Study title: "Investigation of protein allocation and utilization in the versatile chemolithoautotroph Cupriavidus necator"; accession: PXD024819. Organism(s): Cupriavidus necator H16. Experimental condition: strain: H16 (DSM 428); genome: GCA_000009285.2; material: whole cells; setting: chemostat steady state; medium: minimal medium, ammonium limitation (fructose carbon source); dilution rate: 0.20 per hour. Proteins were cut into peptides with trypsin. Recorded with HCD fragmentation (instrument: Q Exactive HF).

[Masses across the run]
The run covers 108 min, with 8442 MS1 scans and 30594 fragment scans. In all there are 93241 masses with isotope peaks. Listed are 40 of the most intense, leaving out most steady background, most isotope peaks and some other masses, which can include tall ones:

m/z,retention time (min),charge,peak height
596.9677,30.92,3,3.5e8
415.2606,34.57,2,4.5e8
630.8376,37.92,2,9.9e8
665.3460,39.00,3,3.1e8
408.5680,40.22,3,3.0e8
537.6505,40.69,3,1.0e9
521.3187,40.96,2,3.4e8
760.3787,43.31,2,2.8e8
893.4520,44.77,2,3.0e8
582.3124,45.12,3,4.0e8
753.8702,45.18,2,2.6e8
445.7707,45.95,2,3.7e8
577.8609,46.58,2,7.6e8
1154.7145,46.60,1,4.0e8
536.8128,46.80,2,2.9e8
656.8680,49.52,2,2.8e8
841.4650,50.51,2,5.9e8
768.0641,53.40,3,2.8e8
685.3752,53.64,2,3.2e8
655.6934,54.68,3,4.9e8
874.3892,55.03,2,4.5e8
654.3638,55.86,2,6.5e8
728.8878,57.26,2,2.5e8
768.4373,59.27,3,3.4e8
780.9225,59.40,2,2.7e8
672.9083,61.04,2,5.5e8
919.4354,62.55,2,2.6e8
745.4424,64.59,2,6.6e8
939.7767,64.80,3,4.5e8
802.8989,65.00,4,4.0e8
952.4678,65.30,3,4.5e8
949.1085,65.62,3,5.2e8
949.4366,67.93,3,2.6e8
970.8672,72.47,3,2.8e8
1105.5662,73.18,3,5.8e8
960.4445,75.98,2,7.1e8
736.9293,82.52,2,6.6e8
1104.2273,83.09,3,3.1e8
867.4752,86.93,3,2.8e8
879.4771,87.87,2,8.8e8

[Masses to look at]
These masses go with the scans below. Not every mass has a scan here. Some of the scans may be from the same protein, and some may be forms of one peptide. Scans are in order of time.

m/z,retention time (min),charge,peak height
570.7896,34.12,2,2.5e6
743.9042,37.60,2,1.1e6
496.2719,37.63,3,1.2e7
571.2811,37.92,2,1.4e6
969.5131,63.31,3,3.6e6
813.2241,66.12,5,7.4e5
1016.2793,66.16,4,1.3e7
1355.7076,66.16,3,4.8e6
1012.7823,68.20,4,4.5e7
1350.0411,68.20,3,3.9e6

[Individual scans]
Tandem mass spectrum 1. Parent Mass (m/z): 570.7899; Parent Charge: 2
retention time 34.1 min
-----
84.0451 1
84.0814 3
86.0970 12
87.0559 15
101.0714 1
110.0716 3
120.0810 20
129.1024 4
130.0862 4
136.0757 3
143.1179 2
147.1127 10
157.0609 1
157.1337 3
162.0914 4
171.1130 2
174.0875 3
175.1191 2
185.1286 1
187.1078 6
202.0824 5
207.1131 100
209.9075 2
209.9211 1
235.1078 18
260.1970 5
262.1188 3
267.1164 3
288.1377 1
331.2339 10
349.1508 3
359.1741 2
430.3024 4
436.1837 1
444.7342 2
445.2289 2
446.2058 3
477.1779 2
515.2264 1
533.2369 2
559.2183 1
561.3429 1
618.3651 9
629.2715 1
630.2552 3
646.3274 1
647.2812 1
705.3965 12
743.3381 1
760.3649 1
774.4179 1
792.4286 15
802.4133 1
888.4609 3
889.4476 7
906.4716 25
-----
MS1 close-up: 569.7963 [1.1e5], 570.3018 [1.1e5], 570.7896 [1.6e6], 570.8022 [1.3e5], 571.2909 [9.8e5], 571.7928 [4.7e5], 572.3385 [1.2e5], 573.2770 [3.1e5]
Labelled peaks:
| m/z | ion |
|---|---|
| 147.1127 | y_1 +K |
| 260.1970 | y_2 +I |
| 331.2339 | y_3 +A |
| 430.3024 | y_4 +V |
| 561.3429 | y_5 +M |
| 618.3651 | y_6 +G |
| 705.3965 | y_7 +S |
| 792.4286 | y_8 +S |
| 906.4716 | y_9 +N |
| 235.1078 | b_2 +SF |
| 349.1508 | b_3 +N |
| 436.1837 | b_4 +S |
| 129.1024 | y_1-H2O |
| 130.0862 | y_1-NH3 |
| 774.4179 | y_8-H2O |
| 888.4609 | y_9-H2O |
| 889.4476 | y_9-NH3 |
| 444.7342 | y_9-H2O++ |
| 445.2289 | y_9-NH3++ |
| 207.1131 | a_2 |
| 143.1179 | int. VA-CO |
| 157.1337 | int. AI-CO |
| 171.1130 | int. VA |
| 174.0875 | int. NS-CO |
| 185.1286 | int. AI |
| 202.0824 | int. NS |
| 262.1188 | int. FN |
| 288.1377 | int. GMV |
| 359.1741 | int. GMVA |
| 84.0814 | imm K-NH3 |
| 86.0970 | imm L/I |
| 87.0559 | imm N |
| 120.0810 | imm F |
Putative peptide: SFNSSGMVAIK, 99%
Protein: Cell division protein FtsA (ftsA, Q0K6M8)

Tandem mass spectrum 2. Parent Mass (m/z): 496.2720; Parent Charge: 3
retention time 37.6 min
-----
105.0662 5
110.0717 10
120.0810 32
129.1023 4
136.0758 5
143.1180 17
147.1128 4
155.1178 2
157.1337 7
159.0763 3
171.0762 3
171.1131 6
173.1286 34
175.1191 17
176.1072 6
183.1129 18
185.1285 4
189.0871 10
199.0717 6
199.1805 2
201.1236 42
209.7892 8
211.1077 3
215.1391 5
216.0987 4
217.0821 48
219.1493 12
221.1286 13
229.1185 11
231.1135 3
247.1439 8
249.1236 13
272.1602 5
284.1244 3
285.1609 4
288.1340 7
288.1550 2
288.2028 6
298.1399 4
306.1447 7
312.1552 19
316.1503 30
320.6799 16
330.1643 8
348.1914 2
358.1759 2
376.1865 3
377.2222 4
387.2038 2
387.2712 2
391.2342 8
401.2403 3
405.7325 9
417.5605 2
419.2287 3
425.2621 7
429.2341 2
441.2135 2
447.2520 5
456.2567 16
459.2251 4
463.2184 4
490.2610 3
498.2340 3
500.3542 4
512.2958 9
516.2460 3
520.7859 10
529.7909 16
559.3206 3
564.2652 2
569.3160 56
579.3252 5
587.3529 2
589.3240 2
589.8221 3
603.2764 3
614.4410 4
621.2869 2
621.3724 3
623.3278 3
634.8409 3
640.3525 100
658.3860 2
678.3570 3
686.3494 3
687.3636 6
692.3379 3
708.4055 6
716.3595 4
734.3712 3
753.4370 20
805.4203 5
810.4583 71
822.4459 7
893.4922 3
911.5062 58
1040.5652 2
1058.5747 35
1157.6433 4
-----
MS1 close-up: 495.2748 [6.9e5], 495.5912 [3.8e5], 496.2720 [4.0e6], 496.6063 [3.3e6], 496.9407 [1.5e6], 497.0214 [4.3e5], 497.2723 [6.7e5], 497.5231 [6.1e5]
Labelled peaks:
| m/z | ion |
|---|---|
| 175.1191 | y_1 +R |
| 288.2028 | y_2 +I |
| 425.2621 | y_3 +H |
| 512.2958 | y_4 +S |
| 569.3160 | y_5 +G |
| 285.1609 | y_5++ |
| 640.3525 | y_6 +A |
| 320.6799 | y_6++ |
| 753.4370 | y_7 +I |
| 377.2222 | y_7++ |
| 810.4583 | y_8 +G |
| 405.7325 | y_8++ |
| 911.5062 | y_9 +T |
| 456.2567 | y_9++ |
| 1058.5747 | y_10 +F |
| 529.7909 | y_10++ |
| 1157.6433 | y_11 +V |
| 579.3252 | y_11++ |
| 687.3636 | y_13++ +SE |
| 201.1236 | b_2 +IS |
| 330.1643 | b_3 +E |
| 429.2341 | b_4 +V |
| 734.3712 | b_7 +FTG |
| 623.3278 | y_6-NH3 |
| 893.4922 | y_9-H2O |
| 447.2520 | y_9-H2O++ |
| 1040.5652 | y_10-H2O |
| 520.7859 | y_10-H2O++ |
| 634.8409 | y_12-H2O++ |
| 678.3570 | y_13-H2O++ |
| 183.1129 | b_2-H2O |
| 312.1552 | b_3-H2O |
| 716.3595 | b_7-H2O |
| 173.1286 | a_2 |
| 401.2403 | a_4 |
| 157.1337 | int. IA-CO |
| 159.0763 | int. TG |
| 185.1285 | int. IA |
| 189.0871 | int. SE-CO |
| 199.0717 | int. SE-H2O |
| 211.1077 | int. EV-H2O |
| 216.0987 | int. AGS |
| 217.0821 | int. SE |
| 219.1493 | int. VF-CO |
| 221.1286 | int. FT-CO |
| 229.1185 | int. EV |
| 231.1135 | int. FT-H2O |
| 247.1439 | int. VF |
| 249.1236 | int. FT |
| 272.1602 | int. TGI |
| 288.1340 | int. FTG-H2O |
| 298.1399 | int. SEV-H2O |
| 306.1447 | int. FTG |
| 316.1503 | int. SEV |
| 348.1914 | int. VFT |
| 358.1759 | int. EVF-H2O |
| 376.1865 | int. EVF |
| 419.2287 | int. FTGI |
| 463.2184 | int. SEVF |
| 110.0717 | imm H |
| 120.0810 | imm F |
Putative peptide: ISEVFTGIAGSHIR, 99%
Protein: Cell division protein FtsA (ftsA, Q0K6M8)
Looks chimeric with: GLNSSFIVR, 2+, precursor 496.78. Ions: b_2 171.1131, y_3 387.2712, y_5 621.3724, y_6 708.4055, y_7 822.4459

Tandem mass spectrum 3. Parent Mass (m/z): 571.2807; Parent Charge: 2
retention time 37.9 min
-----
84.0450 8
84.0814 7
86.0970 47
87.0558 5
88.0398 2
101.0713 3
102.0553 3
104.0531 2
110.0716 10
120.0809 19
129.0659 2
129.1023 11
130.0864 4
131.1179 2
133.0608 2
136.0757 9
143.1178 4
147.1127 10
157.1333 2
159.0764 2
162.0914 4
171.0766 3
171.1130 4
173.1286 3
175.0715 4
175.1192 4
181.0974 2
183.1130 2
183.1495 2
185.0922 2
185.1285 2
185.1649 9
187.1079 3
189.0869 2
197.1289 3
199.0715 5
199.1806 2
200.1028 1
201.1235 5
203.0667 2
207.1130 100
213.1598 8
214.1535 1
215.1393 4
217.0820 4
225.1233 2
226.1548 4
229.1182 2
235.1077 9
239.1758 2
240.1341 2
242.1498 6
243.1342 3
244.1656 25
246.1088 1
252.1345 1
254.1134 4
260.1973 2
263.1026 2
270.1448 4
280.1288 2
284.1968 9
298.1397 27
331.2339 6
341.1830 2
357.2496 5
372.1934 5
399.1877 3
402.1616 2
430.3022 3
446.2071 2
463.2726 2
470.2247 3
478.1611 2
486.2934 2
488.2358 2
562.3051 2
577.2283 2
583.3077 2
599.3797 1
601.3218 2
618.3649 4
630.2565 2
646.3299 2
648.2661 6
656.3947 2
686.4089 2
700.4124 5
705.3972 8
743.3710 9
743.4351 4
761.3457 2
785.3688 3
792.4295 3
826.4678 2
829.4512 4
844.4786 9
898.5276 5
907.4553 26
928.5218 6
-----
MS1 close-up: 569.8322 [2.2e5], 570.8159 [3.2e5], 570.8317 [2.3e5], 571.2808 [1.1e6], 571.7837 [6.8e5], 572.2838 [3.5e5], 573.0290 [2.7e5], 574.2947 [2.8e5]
Compared with scan 1, this peptide measures about 0.98 Da heavier. Recurring here: scan 1's b_2, y_1, y_2, y_3, y_4, y_6, y_7 and y_8. Moved by the same mass: scan 1's y_9 to 907.4553.
Labelled peaks:
| m/z | ion |
|---|---|
| 147.1127 | y_1 +K |
| 260.1973 | y_2 +I |
| 331.2339 | y_3 +A |
| 430.3022 | y_4 +V |
| 618.3649 | y_6 +GM |
| 705.3972 | y_7 +S |
| 792.4295 | y_8 +S |
| 907.4553 | y_9 +N[Deamidated] |
| 235.1077 | b_2 +SF |
| 129.1023 | y_1-H2O |
| 130.0864 | y_1-NH3 |
| 207.1130 | a_2 |
| 143.1178 | int. VA-CO |
| 157.1333 | int. AI-CO |
| 171.1130 | int. VA |
| 175.0715 | int. SS |
| 185.1285 | int. AI |
| 203.0667 | int. N[Deamidated]S |
| 263.1026 | int. FN[Deamidated] |
| 284.1968 | int. VAI |
| 84.0814 | imm K-NH3 |
| 86.0970 | imm L/I |
| 104.0531 | imm M |
| 120.0809 | imm F |
Putative peptide: SFN[Deamidated]SSGMVAIK, 99%
Protein: Cell division protein FtsA (ftsA, Q0K6M8)

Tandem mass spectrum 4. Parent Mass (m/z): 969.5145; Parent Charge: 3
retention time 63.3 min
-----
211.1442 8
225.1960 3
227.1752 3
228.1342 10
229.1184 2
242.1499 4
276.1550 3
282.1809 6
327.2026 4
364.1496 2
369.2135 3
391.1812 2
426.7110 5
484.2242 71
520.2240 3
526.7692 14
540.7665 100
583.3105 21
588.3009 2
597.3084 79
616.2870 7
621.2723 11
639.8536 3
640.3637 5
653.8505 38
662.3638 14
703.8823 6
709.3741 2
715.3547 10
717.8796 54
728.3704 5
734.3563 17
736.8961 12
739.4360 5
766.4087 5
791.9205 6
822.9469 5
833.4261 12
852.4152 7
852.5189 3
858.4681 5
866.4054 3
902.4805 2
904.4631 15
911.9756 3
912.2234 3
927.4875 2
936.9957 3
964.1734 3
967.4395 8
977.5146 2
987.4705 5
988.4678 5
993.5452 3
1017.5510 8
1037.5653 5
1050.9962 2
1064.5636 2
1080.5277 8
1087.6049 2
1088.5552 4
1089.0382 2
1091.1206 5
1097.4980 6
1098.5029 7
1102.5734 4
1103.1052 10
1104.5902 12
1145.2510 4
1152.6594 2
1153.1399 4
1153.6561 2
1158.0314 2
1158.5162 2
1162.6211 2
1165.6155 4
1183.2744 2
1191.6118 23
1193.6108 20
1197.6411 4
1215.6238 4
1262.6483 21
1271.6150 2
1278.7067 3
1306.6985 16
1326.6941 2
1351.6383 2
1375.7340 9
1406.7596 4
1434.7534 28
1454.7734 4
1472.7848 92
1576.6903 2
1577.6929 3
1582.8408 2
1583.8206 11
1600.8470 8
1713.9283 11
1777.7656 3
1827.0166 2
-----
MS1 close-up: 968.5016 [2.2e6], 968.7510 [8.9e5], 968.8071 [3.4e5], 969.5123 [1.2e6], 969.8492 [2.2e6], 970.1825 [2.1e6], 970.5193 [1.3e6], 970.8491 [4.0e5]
Labelled peaks:
| m/z | ion |
|---|---|
| 276.1550 | y_2 +EK |
| 391.1812 | y_3 +D |
| 520.2240 | y_4 +E |
| 621.2723 | y_5 +T |
| 734.3563 | y_6 +L |
| 833.4261 | y_7 +V |
| 904.4631 | y_8 +A |
| 1017.5510 | y_9 +L |
| 1191.6118 | y_11 +SS |
| 1262.6483 | y_12 +A |
| 1375.7340 | y_13 +L |
| 1472.7848 | y_14 +P |
| 736.8961 | y_14++ |
| 1600.8470 | y_15 +Q |
| 1713.9283 | y_16 +L |
| 1827.0166 | y_17 +I |
| 616.2870 | b_5 |
| 715.3547 | b_6 +V |
| 852.4152 | b_7 +H |
| 426.7110 | b_7++ |
| 967.4395 | b_8 +D |
| 484.2242 | b_8++ |
| 1080.5277 | b_9 +L |
| 540.7665 | b_9++ |
| 1193.6108 | b_10 +I |
| 597.3084 | b_10++ |
| 1306.6985 | b_11 +L |
| 653.8505 | b_11++ |
| 1434.7534 | b_12 +Q |
| 717.8796 | b_12++ |
| 766.4087 | b_13++ +P |
| 822.9469 | b_14++ +L |
| 858.4681 | b_15++ +A |
| 1037.5653 | b_19++ |
| 1454.7734 | y_14-H2O |
| 1582.8408 | y_15-H2O |
| 1583.8206 | y_15-NH3 |
| 791.9205 | y_15-H2O++ |
| 588.3009 | b_10-H2O++ |
| 709.3741 | b_12-NH3++ |
| 1165.6155 | a_10 |
| 1278.7067 | a_11 |
| 1406.7596 | a_12 |
| 211.1442 | int. PL |
| 227.1752 | int. LI |
| 229.1184 | int. EV |
| 242.1499 | int. LQ |
| 282.1809 | int. PLA |
| 369.2135 | int. PLAS |
Putative peptide: RC[Carbamidomethyl]GLEVHDLILQPLASSLAVLTEDEK, 99%
Protein: Cell division protein FtsA (ftsA, Q0K6M8)

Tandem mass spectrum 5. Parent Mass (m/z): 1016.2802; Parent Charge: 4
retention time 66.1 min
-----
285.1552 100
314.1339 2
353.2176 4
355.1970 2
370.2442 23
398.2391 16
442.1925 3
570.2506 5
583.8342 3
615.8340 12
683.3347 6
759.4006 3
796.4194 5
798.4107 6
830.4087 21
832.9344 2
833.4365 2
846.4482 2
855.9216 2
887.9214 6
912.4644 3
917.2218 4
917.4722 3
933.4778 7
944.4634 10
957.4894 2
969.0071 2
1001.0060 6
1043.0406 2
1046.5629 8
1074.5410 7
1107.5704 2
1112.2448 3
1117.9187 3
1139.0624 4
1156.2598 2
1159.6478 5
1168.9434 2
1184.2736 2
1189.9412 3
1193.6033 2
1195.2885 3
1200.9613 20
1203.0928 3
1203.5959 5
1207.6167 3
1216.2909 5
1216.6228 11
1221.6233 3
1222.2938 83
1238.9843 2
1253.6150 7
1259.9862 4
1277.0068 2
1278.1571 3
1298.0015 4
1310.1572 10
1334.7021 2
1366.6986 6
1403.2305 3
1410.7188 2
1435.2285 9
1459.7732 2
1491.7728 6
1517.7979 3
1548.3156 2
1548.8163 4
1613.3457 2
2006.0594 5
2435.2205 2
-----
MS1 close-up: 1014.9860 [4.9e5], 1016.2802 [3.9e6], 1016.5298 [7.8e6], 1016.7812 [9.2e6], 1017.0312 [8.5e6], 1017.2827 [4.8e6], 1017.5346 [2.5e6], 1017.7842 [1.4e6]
Labelled peaks:
| m/z | ion |
|---|---|
| 846.4482 | y_8 |
| 615.8340 | y_11++ +VRE |
| 830.4087 | y_15++ |
| 887.9214 | y_16++ +D |
| 944.4634 | y_17++ +I |
| 1001.0060 | y_18++ +I |
| 1074.5410 | y_19++ +F |
| 1139.0624 | y_20++ +E |
| 1203.0928 | y_21++ +Q |
| 1253.6150 | y_22++ +T |
| 1310.1572 | y_23++ +L |
| 1366.6986 | y_24++ +I |
| 1435.2285 | y_25++ +H |
| 1491.7728 | y_26++ +L |
| 1548.3156 | y_27++ +I |
| 1117.9187 | y_29+++ +QQ |
| 1156.2598 | y_30+++ +D |
| 1189.9412 | y_31+++ +T |
| 1222.2938 | y_32+++ +P |
| 1259.9862 | y_33+++ +I |
| 1298.0015 | y_34+++ +N |
| 285.1552 | b_3 +AVN |
| 398.2391 | b_4 +I |
| 957.4894 | y_9-H2O |
| 583.8342 | y_11-CH4SO++ |
| 798.4107 | y_15-CH4SO++ |
| 855.9216 | y_16-CH4SO++ |
| 912.4644 | y_17-CH4SO++ |
| 969.0071 | y_18-CH4SO++ |
| 1221.6233 | y_22-CH4SO++ |
| 1278.1571 | y_23-CH4SO++ |
| 1334.7021 | y_24-CH4SO++ |
| 1403.2305 | y_25-CH4SO++ |
| 1459.7732 | y_26-CH4SO++ |
| 370.2442 | a_4 |
| 314.1339 | int. PTD |
| 442.1925 | int. PTDQ |
| 570.2506 | int. PTDQQ |
| 683.3347 | int. PTDQQI |
| 1203.5959 | y_21++ 13C |
| 1548.8163 | y_27++ 13C |
Putative peptide: AVNIPTDQQILHILTQEFIIDGQEDVREPIGM[Oxidation]SGIR, 99%
Protein: Cell division protein FtsA (ftsA, Q0K6M8)

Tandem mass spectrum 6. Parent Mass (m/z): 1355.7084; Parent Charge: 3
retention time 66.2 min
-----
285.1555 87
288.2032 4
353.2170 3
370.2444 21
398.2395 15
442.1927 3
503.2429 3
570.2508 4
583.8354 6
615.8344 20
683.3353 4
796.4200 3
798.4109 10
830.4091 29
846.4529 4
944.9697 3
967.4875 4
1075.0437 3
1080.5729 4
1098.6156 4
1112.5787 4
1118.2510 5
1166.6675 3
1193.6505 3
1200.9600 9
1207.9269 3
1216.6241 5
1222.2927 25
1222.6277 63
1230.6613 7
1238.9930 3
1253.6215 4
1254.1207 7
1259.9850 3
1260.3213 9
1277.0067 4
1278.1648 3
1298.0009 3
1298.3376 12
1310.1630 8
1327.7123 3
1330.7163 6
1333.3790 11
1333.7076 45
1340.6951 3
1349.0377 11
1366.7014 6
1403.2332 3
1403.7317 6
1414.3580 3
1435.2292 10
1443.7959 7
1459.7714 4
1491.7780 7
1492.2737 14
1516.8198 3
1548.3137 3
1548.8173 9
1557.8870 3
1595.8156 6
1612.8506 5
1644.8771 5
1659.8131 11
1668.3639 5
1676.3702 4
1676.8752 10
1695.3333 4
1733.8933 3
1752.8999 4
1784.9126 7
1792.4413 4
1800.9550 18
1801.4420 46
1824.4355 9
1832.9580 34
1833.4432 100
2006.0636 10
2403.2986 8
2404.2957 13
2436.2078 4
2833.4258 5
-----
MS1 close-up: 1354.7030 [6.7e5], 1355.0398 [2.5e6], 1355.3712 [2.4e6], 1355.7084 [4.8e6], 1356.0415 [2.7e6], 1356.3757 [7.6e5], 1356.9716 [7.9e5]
Labelled peaks:
| m/z | ion |
|---|---|
| 288.2032 | y_2 +IR |
| 846.4529 | y_8 |
| 1230.6613 | y_11 +VRE |
| 615.8344 | y_11++ |
| 1659.8131 | y_15 |
| 830.4091 | y_15++ |
| 1253.6215 | y_22++ |
| 1310.1630 | y_23++ +L |
| 1366.7014 | y_24++ +I |
| 1435.2292 | y_25++ +H |
| 1491.7780 | y_26++ +L |
| 1548.3137 | y_27++ +I |
| 1676.3702 | y_29++ +QQ |
| 1733.8933 | y_30++ +D |
| 1259.9850 | y_33+++ +IPT |
| 1298.0009 | y_34+++ +N |
| 285.1555 | b_3 +AVN |
| 398.2395 | b_4 +I |
| 967.4875 | b_9 |
| 1080.5729 | b_10 +I |
| 1193.6505 | b_11 +L |
| 1330.7163 | b_12 +H |
| 1443.7959 | b_13 +I |
| 2403.2986 | b_21 |
| 1166.6675 | y_11-CH4SO |
| 583.8354 | y_11-CH4SO++ |
| 1595.8156 | y_15-CH4SO |
| 798.4109 | y_15-CH4SO++ |
| 1278.1648 | y_23-CH4SO++ |
| 1403.2332 | y_25-CH4SO++ |
| 1459.7714 | y_26-CH4SO++ |
| 1824.4355 | y_32-NH3++ |
| 370.2444 | a_4 |
| 1333.3790 | precursor-CH4SO+++ |
| 1349.0377 | precursor-NH3+++ |
| 442.1927 | int. PTDQ |
| 570.2508 | int. PTDQQ |
| 683.3353 | int. PTDQQI |
| 1254.1207 | y_22++ 13C |
| 1260.3213 | y_33+++ 13C |
| 1298.3376 | y_34+++ 13C |
| 1333.7076 | precursor-CH4SO+++ 13C |
| 1403.7317 | y_25-CH4SO++ 13C |
| 1492.2737 | y_26++ 13C |
| 1548.8173 | y_27++ 13C |
| 1676.8752 | y_29++ 13C |
| 2404.2957 | b_21 13C |
Putative peptide: AVNIPTDQQILHILTQEFIIDGQEDVREPIGM[Oxidation]SGIR as its M+3 isotope, 90%
Protein: Cell division protein FtsA (ftsA, Q0K6M8)

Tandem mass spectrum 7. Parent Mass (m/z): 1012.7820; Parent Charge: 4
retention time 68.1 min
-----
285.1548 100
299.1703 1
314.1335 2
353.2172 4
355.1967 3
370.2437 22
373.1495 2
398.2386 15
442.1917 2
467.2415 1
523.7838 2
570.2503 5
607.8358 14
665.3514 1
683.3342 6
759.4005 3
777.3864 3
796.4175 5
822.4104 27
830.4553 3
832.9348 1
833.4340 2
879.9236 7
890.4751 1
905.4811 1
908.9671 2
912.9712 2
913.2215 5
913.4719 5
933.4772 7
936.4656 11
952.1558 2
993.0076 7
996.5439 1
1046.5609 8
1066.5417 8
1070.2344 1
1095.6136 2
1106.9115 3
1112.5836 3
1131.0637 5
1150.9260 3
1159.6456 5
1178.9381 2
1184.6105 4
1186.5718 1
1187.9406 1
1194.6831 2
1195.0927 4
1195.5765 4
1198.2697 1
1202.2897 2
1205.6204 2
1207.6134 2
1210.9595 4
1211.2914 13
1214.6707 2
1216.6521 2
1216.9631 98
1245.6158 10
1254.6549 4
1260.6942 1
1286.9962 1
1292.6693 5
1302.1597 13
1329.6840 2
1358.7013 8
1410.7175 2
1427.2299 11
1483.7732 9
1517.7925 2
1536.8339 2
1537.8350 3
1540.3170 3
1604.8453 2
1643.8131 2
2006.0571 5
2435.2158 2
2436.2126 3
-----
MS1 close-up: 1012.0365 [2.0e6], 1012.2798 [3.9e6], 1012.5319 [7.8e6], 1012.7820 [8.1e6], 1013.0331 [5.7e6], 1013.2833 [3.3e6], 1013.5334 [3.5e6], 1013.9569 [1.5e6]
Labelled peaks:
| m/z | ion |
|---|---|
| 830.4553 | y_8 |
| 1214.6707 | y_11 +VRE |
| 607.8358 | y_11++ |
| 1329.6840 | y_12 +D |
| 665.3514 | y_12++ |
| 1643.8131 | y_15 +GQE |
| 822.4104 | y_15++ |
| 879.9236 | y_16++ +D |
| 936.4656 | y_17++ +I |
| 993.0076 | y_18++ +I |
| 1066.5417 | y_19++ +F |
| 1131.0637 | y_20++ +E |
| 1195.0927 | y_21++ +Q |
| 1245.6158 | y_22++ +T |
| 1302.1597 | y_23++ +L |
| 1358.7013 | y_24++ +I |
| 1427.2299 | y_25++ +H |
| 1483.7732 | y_26++ +L |
| 1540.3170 | y_27++ +I |
| 1112.5836 | y_29+++ +QQ |
| 1150.9260 | y_30+++ +D |
| 1184.6105 | y_31+++ +T |
| 1216.9631 | y_32+++ +P |
| 1254.6549 | y_33+++ +I |
| 1292.6693 | y_34+++ +N |
| 285.1548 | b_3 +AVN |
| 398.2386 | b_4 +I |
| 1205.6204 | b_32+++ |
| 1186.5718 | y_21-NH3++ |
| 370.2437 | a_4 |
| 314.1335 | int. PTD |
| 442.1917 | int. PTDQ |
| 570.2503 | int. PTDQQ |
| 683.3342 | int. PTDQQI |
Putative peptide: AVNIPTDQQILHILTQEFIIDGQEDVREPIGMSGIR as its M+2 isotope, 98%
Protein: Cell division protein FtsA (ftsA, Q0K6M8)

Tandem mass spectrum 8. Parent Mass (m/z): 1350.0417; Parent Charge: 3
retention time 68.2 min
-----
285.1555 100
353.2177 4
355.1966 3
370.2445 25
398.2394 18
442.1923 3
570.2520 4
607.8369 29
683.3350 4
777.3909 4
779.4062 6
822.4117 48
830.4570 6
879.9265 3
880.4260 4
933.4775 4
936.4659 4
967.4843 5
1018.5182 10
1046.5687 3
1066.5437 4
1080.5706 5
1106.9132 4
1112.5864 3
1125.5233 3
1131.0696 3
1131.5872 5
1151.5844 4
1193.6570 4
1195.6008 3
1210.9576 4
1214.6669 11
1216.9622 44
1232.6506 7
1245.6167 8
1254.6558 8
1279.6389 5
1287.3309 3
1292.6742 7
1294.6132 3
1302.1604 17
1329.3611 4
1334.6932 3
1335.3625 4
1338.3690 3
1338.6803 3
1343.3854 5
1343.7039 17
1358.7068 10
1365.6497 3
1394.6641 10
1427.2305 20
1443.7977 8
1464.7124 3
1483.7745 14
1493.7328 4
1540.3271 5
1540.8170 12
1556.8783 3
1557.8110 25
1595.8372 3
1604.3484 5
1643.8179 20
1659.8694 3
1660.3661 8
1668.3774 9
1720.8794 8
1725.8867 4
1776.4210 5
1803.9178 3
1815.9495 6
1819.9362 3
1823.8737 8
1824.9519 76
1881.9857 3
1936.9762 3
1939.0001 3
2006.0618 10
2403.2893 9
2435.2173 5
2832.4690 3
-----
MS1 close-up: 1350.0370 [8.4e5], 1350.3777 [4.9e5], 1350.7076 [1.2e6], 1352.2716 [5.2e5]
Labelled peaks:
| m/z | ion |
|---|---|
| 830.4570 | y_8 |
| 1214.6669 | y_11 +VRE |
| 607.8369 | y_11++ |
| 1643.8179 | y_15 |
| 822.4117 | y_15++ |
| 879.9265 | y_16++ +D |
| 936.4659 | y_17++ +I |
| 1066.5437 | y_19++ +FI |
| 1131.0696 | y_20++ +E |
| 1245.6167 | y_22++ +TQ |
| 1302.1604 | y_23++ +L |
| 1358.7068 | y_24++ +I |
| 1427.2305 | y_25++ +H |
| 1483.7745 | y_26++ +L |
| 1540.3271 | y_27++ +I |
| 1604.3484 | y_28++ +Q |
| 1668.3774 | y_29++ +Q |
| 1725.8867 | y_30++ +D |
| 1776.4210 | y_31++ +T |
| 1824.9519 | y_32++ +P |
| 1254.6558 | y_33+++ +I |
| 1292.6742 | y_34+++ +N |
| 285.1555 | b_3 +AVN |
| 398.2394 | b_4 +I |
| 967.4843 | b_9 |
| 1080.5706 | b_10 +I |
| 1193.6570 | b_11 +L |
| 1443.7977 | b_13 +HI |
| 1556.8783 | b_14 +L |
| 2403.2893 | b_21 |
| 1595.8372 | y_28-NH3++ |
| 1659.8694 | y_29-NH3++ |
| 1815.9495 | y_32-H2O++ |
| 370.2445 | a_4 |
| 1343.7039 | precursor-NH3+++ |
| 442.1923 | int. PTDQ |
| 570.2520 | int. PTDQQ |
| 683.3350 | int. PTDQQI |
| 880.4260 | y_16++ 13C |
| 1540.8170 | y_27++ 13C |
| 1660.3661 | y_29-NH3++ 13C |
Putative peptide: AVNIPTDQQILHILTQEFIIDGQEDVREPIGMSGIR as its M+2 isotope, 99%
Protein: Cell division protein FtsA (ftsA, Q0K6M8)

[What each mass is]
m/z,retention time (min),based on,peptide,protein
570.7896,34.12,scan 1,SFNSSGMVAIK,ftsA
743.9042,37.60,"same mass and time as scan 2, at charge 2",ISEVFTGIAGSHIR,ftsA
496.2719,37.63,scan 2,ISEVFTGIAGSHIR,ftsA
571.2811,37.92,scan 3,SFN[Deamidated]SSGMVAIK,ftsA
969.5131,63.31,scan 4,RC[Carbamidomethyl]GLEVHDLILQPLASSLAVLTEDEK,ftsA
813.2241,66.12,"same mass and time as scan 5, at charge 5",AVNIPTDQQILHILTQEFIIDGQEDVREPIGM[Oxidation]SGIR,ftsA
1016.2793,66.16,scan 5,AVNIPTDQQILHILTQEFIIDGQEDVREPIGM[Oxidation]SGIR,ftsA
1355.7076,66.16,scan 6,AVNIPTDQQILHILTQEFIIDGQEDVREPIGM[Oxidation]SGIR as its M+3 isotope,ftsA
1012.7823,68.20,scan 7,AVNIPTDQQILHILTQEFIIDGQEDVREPIGMSGIR as its M+2 isotope,ftsA
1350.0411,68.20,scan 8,AVNIPTDQQILHILTQEFIIDGQEDVREPIGMSGIR as its M+2 isotope,ftsA

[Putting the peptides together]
- Scans 1, 2, 3, 4, 5, 6, 7 and 8: 4 peptides of Cell division protein FtsA (ftsA, Q0K6M8). These scans cover residues 75-99, 117-152 and 176-201 of its 410 residues.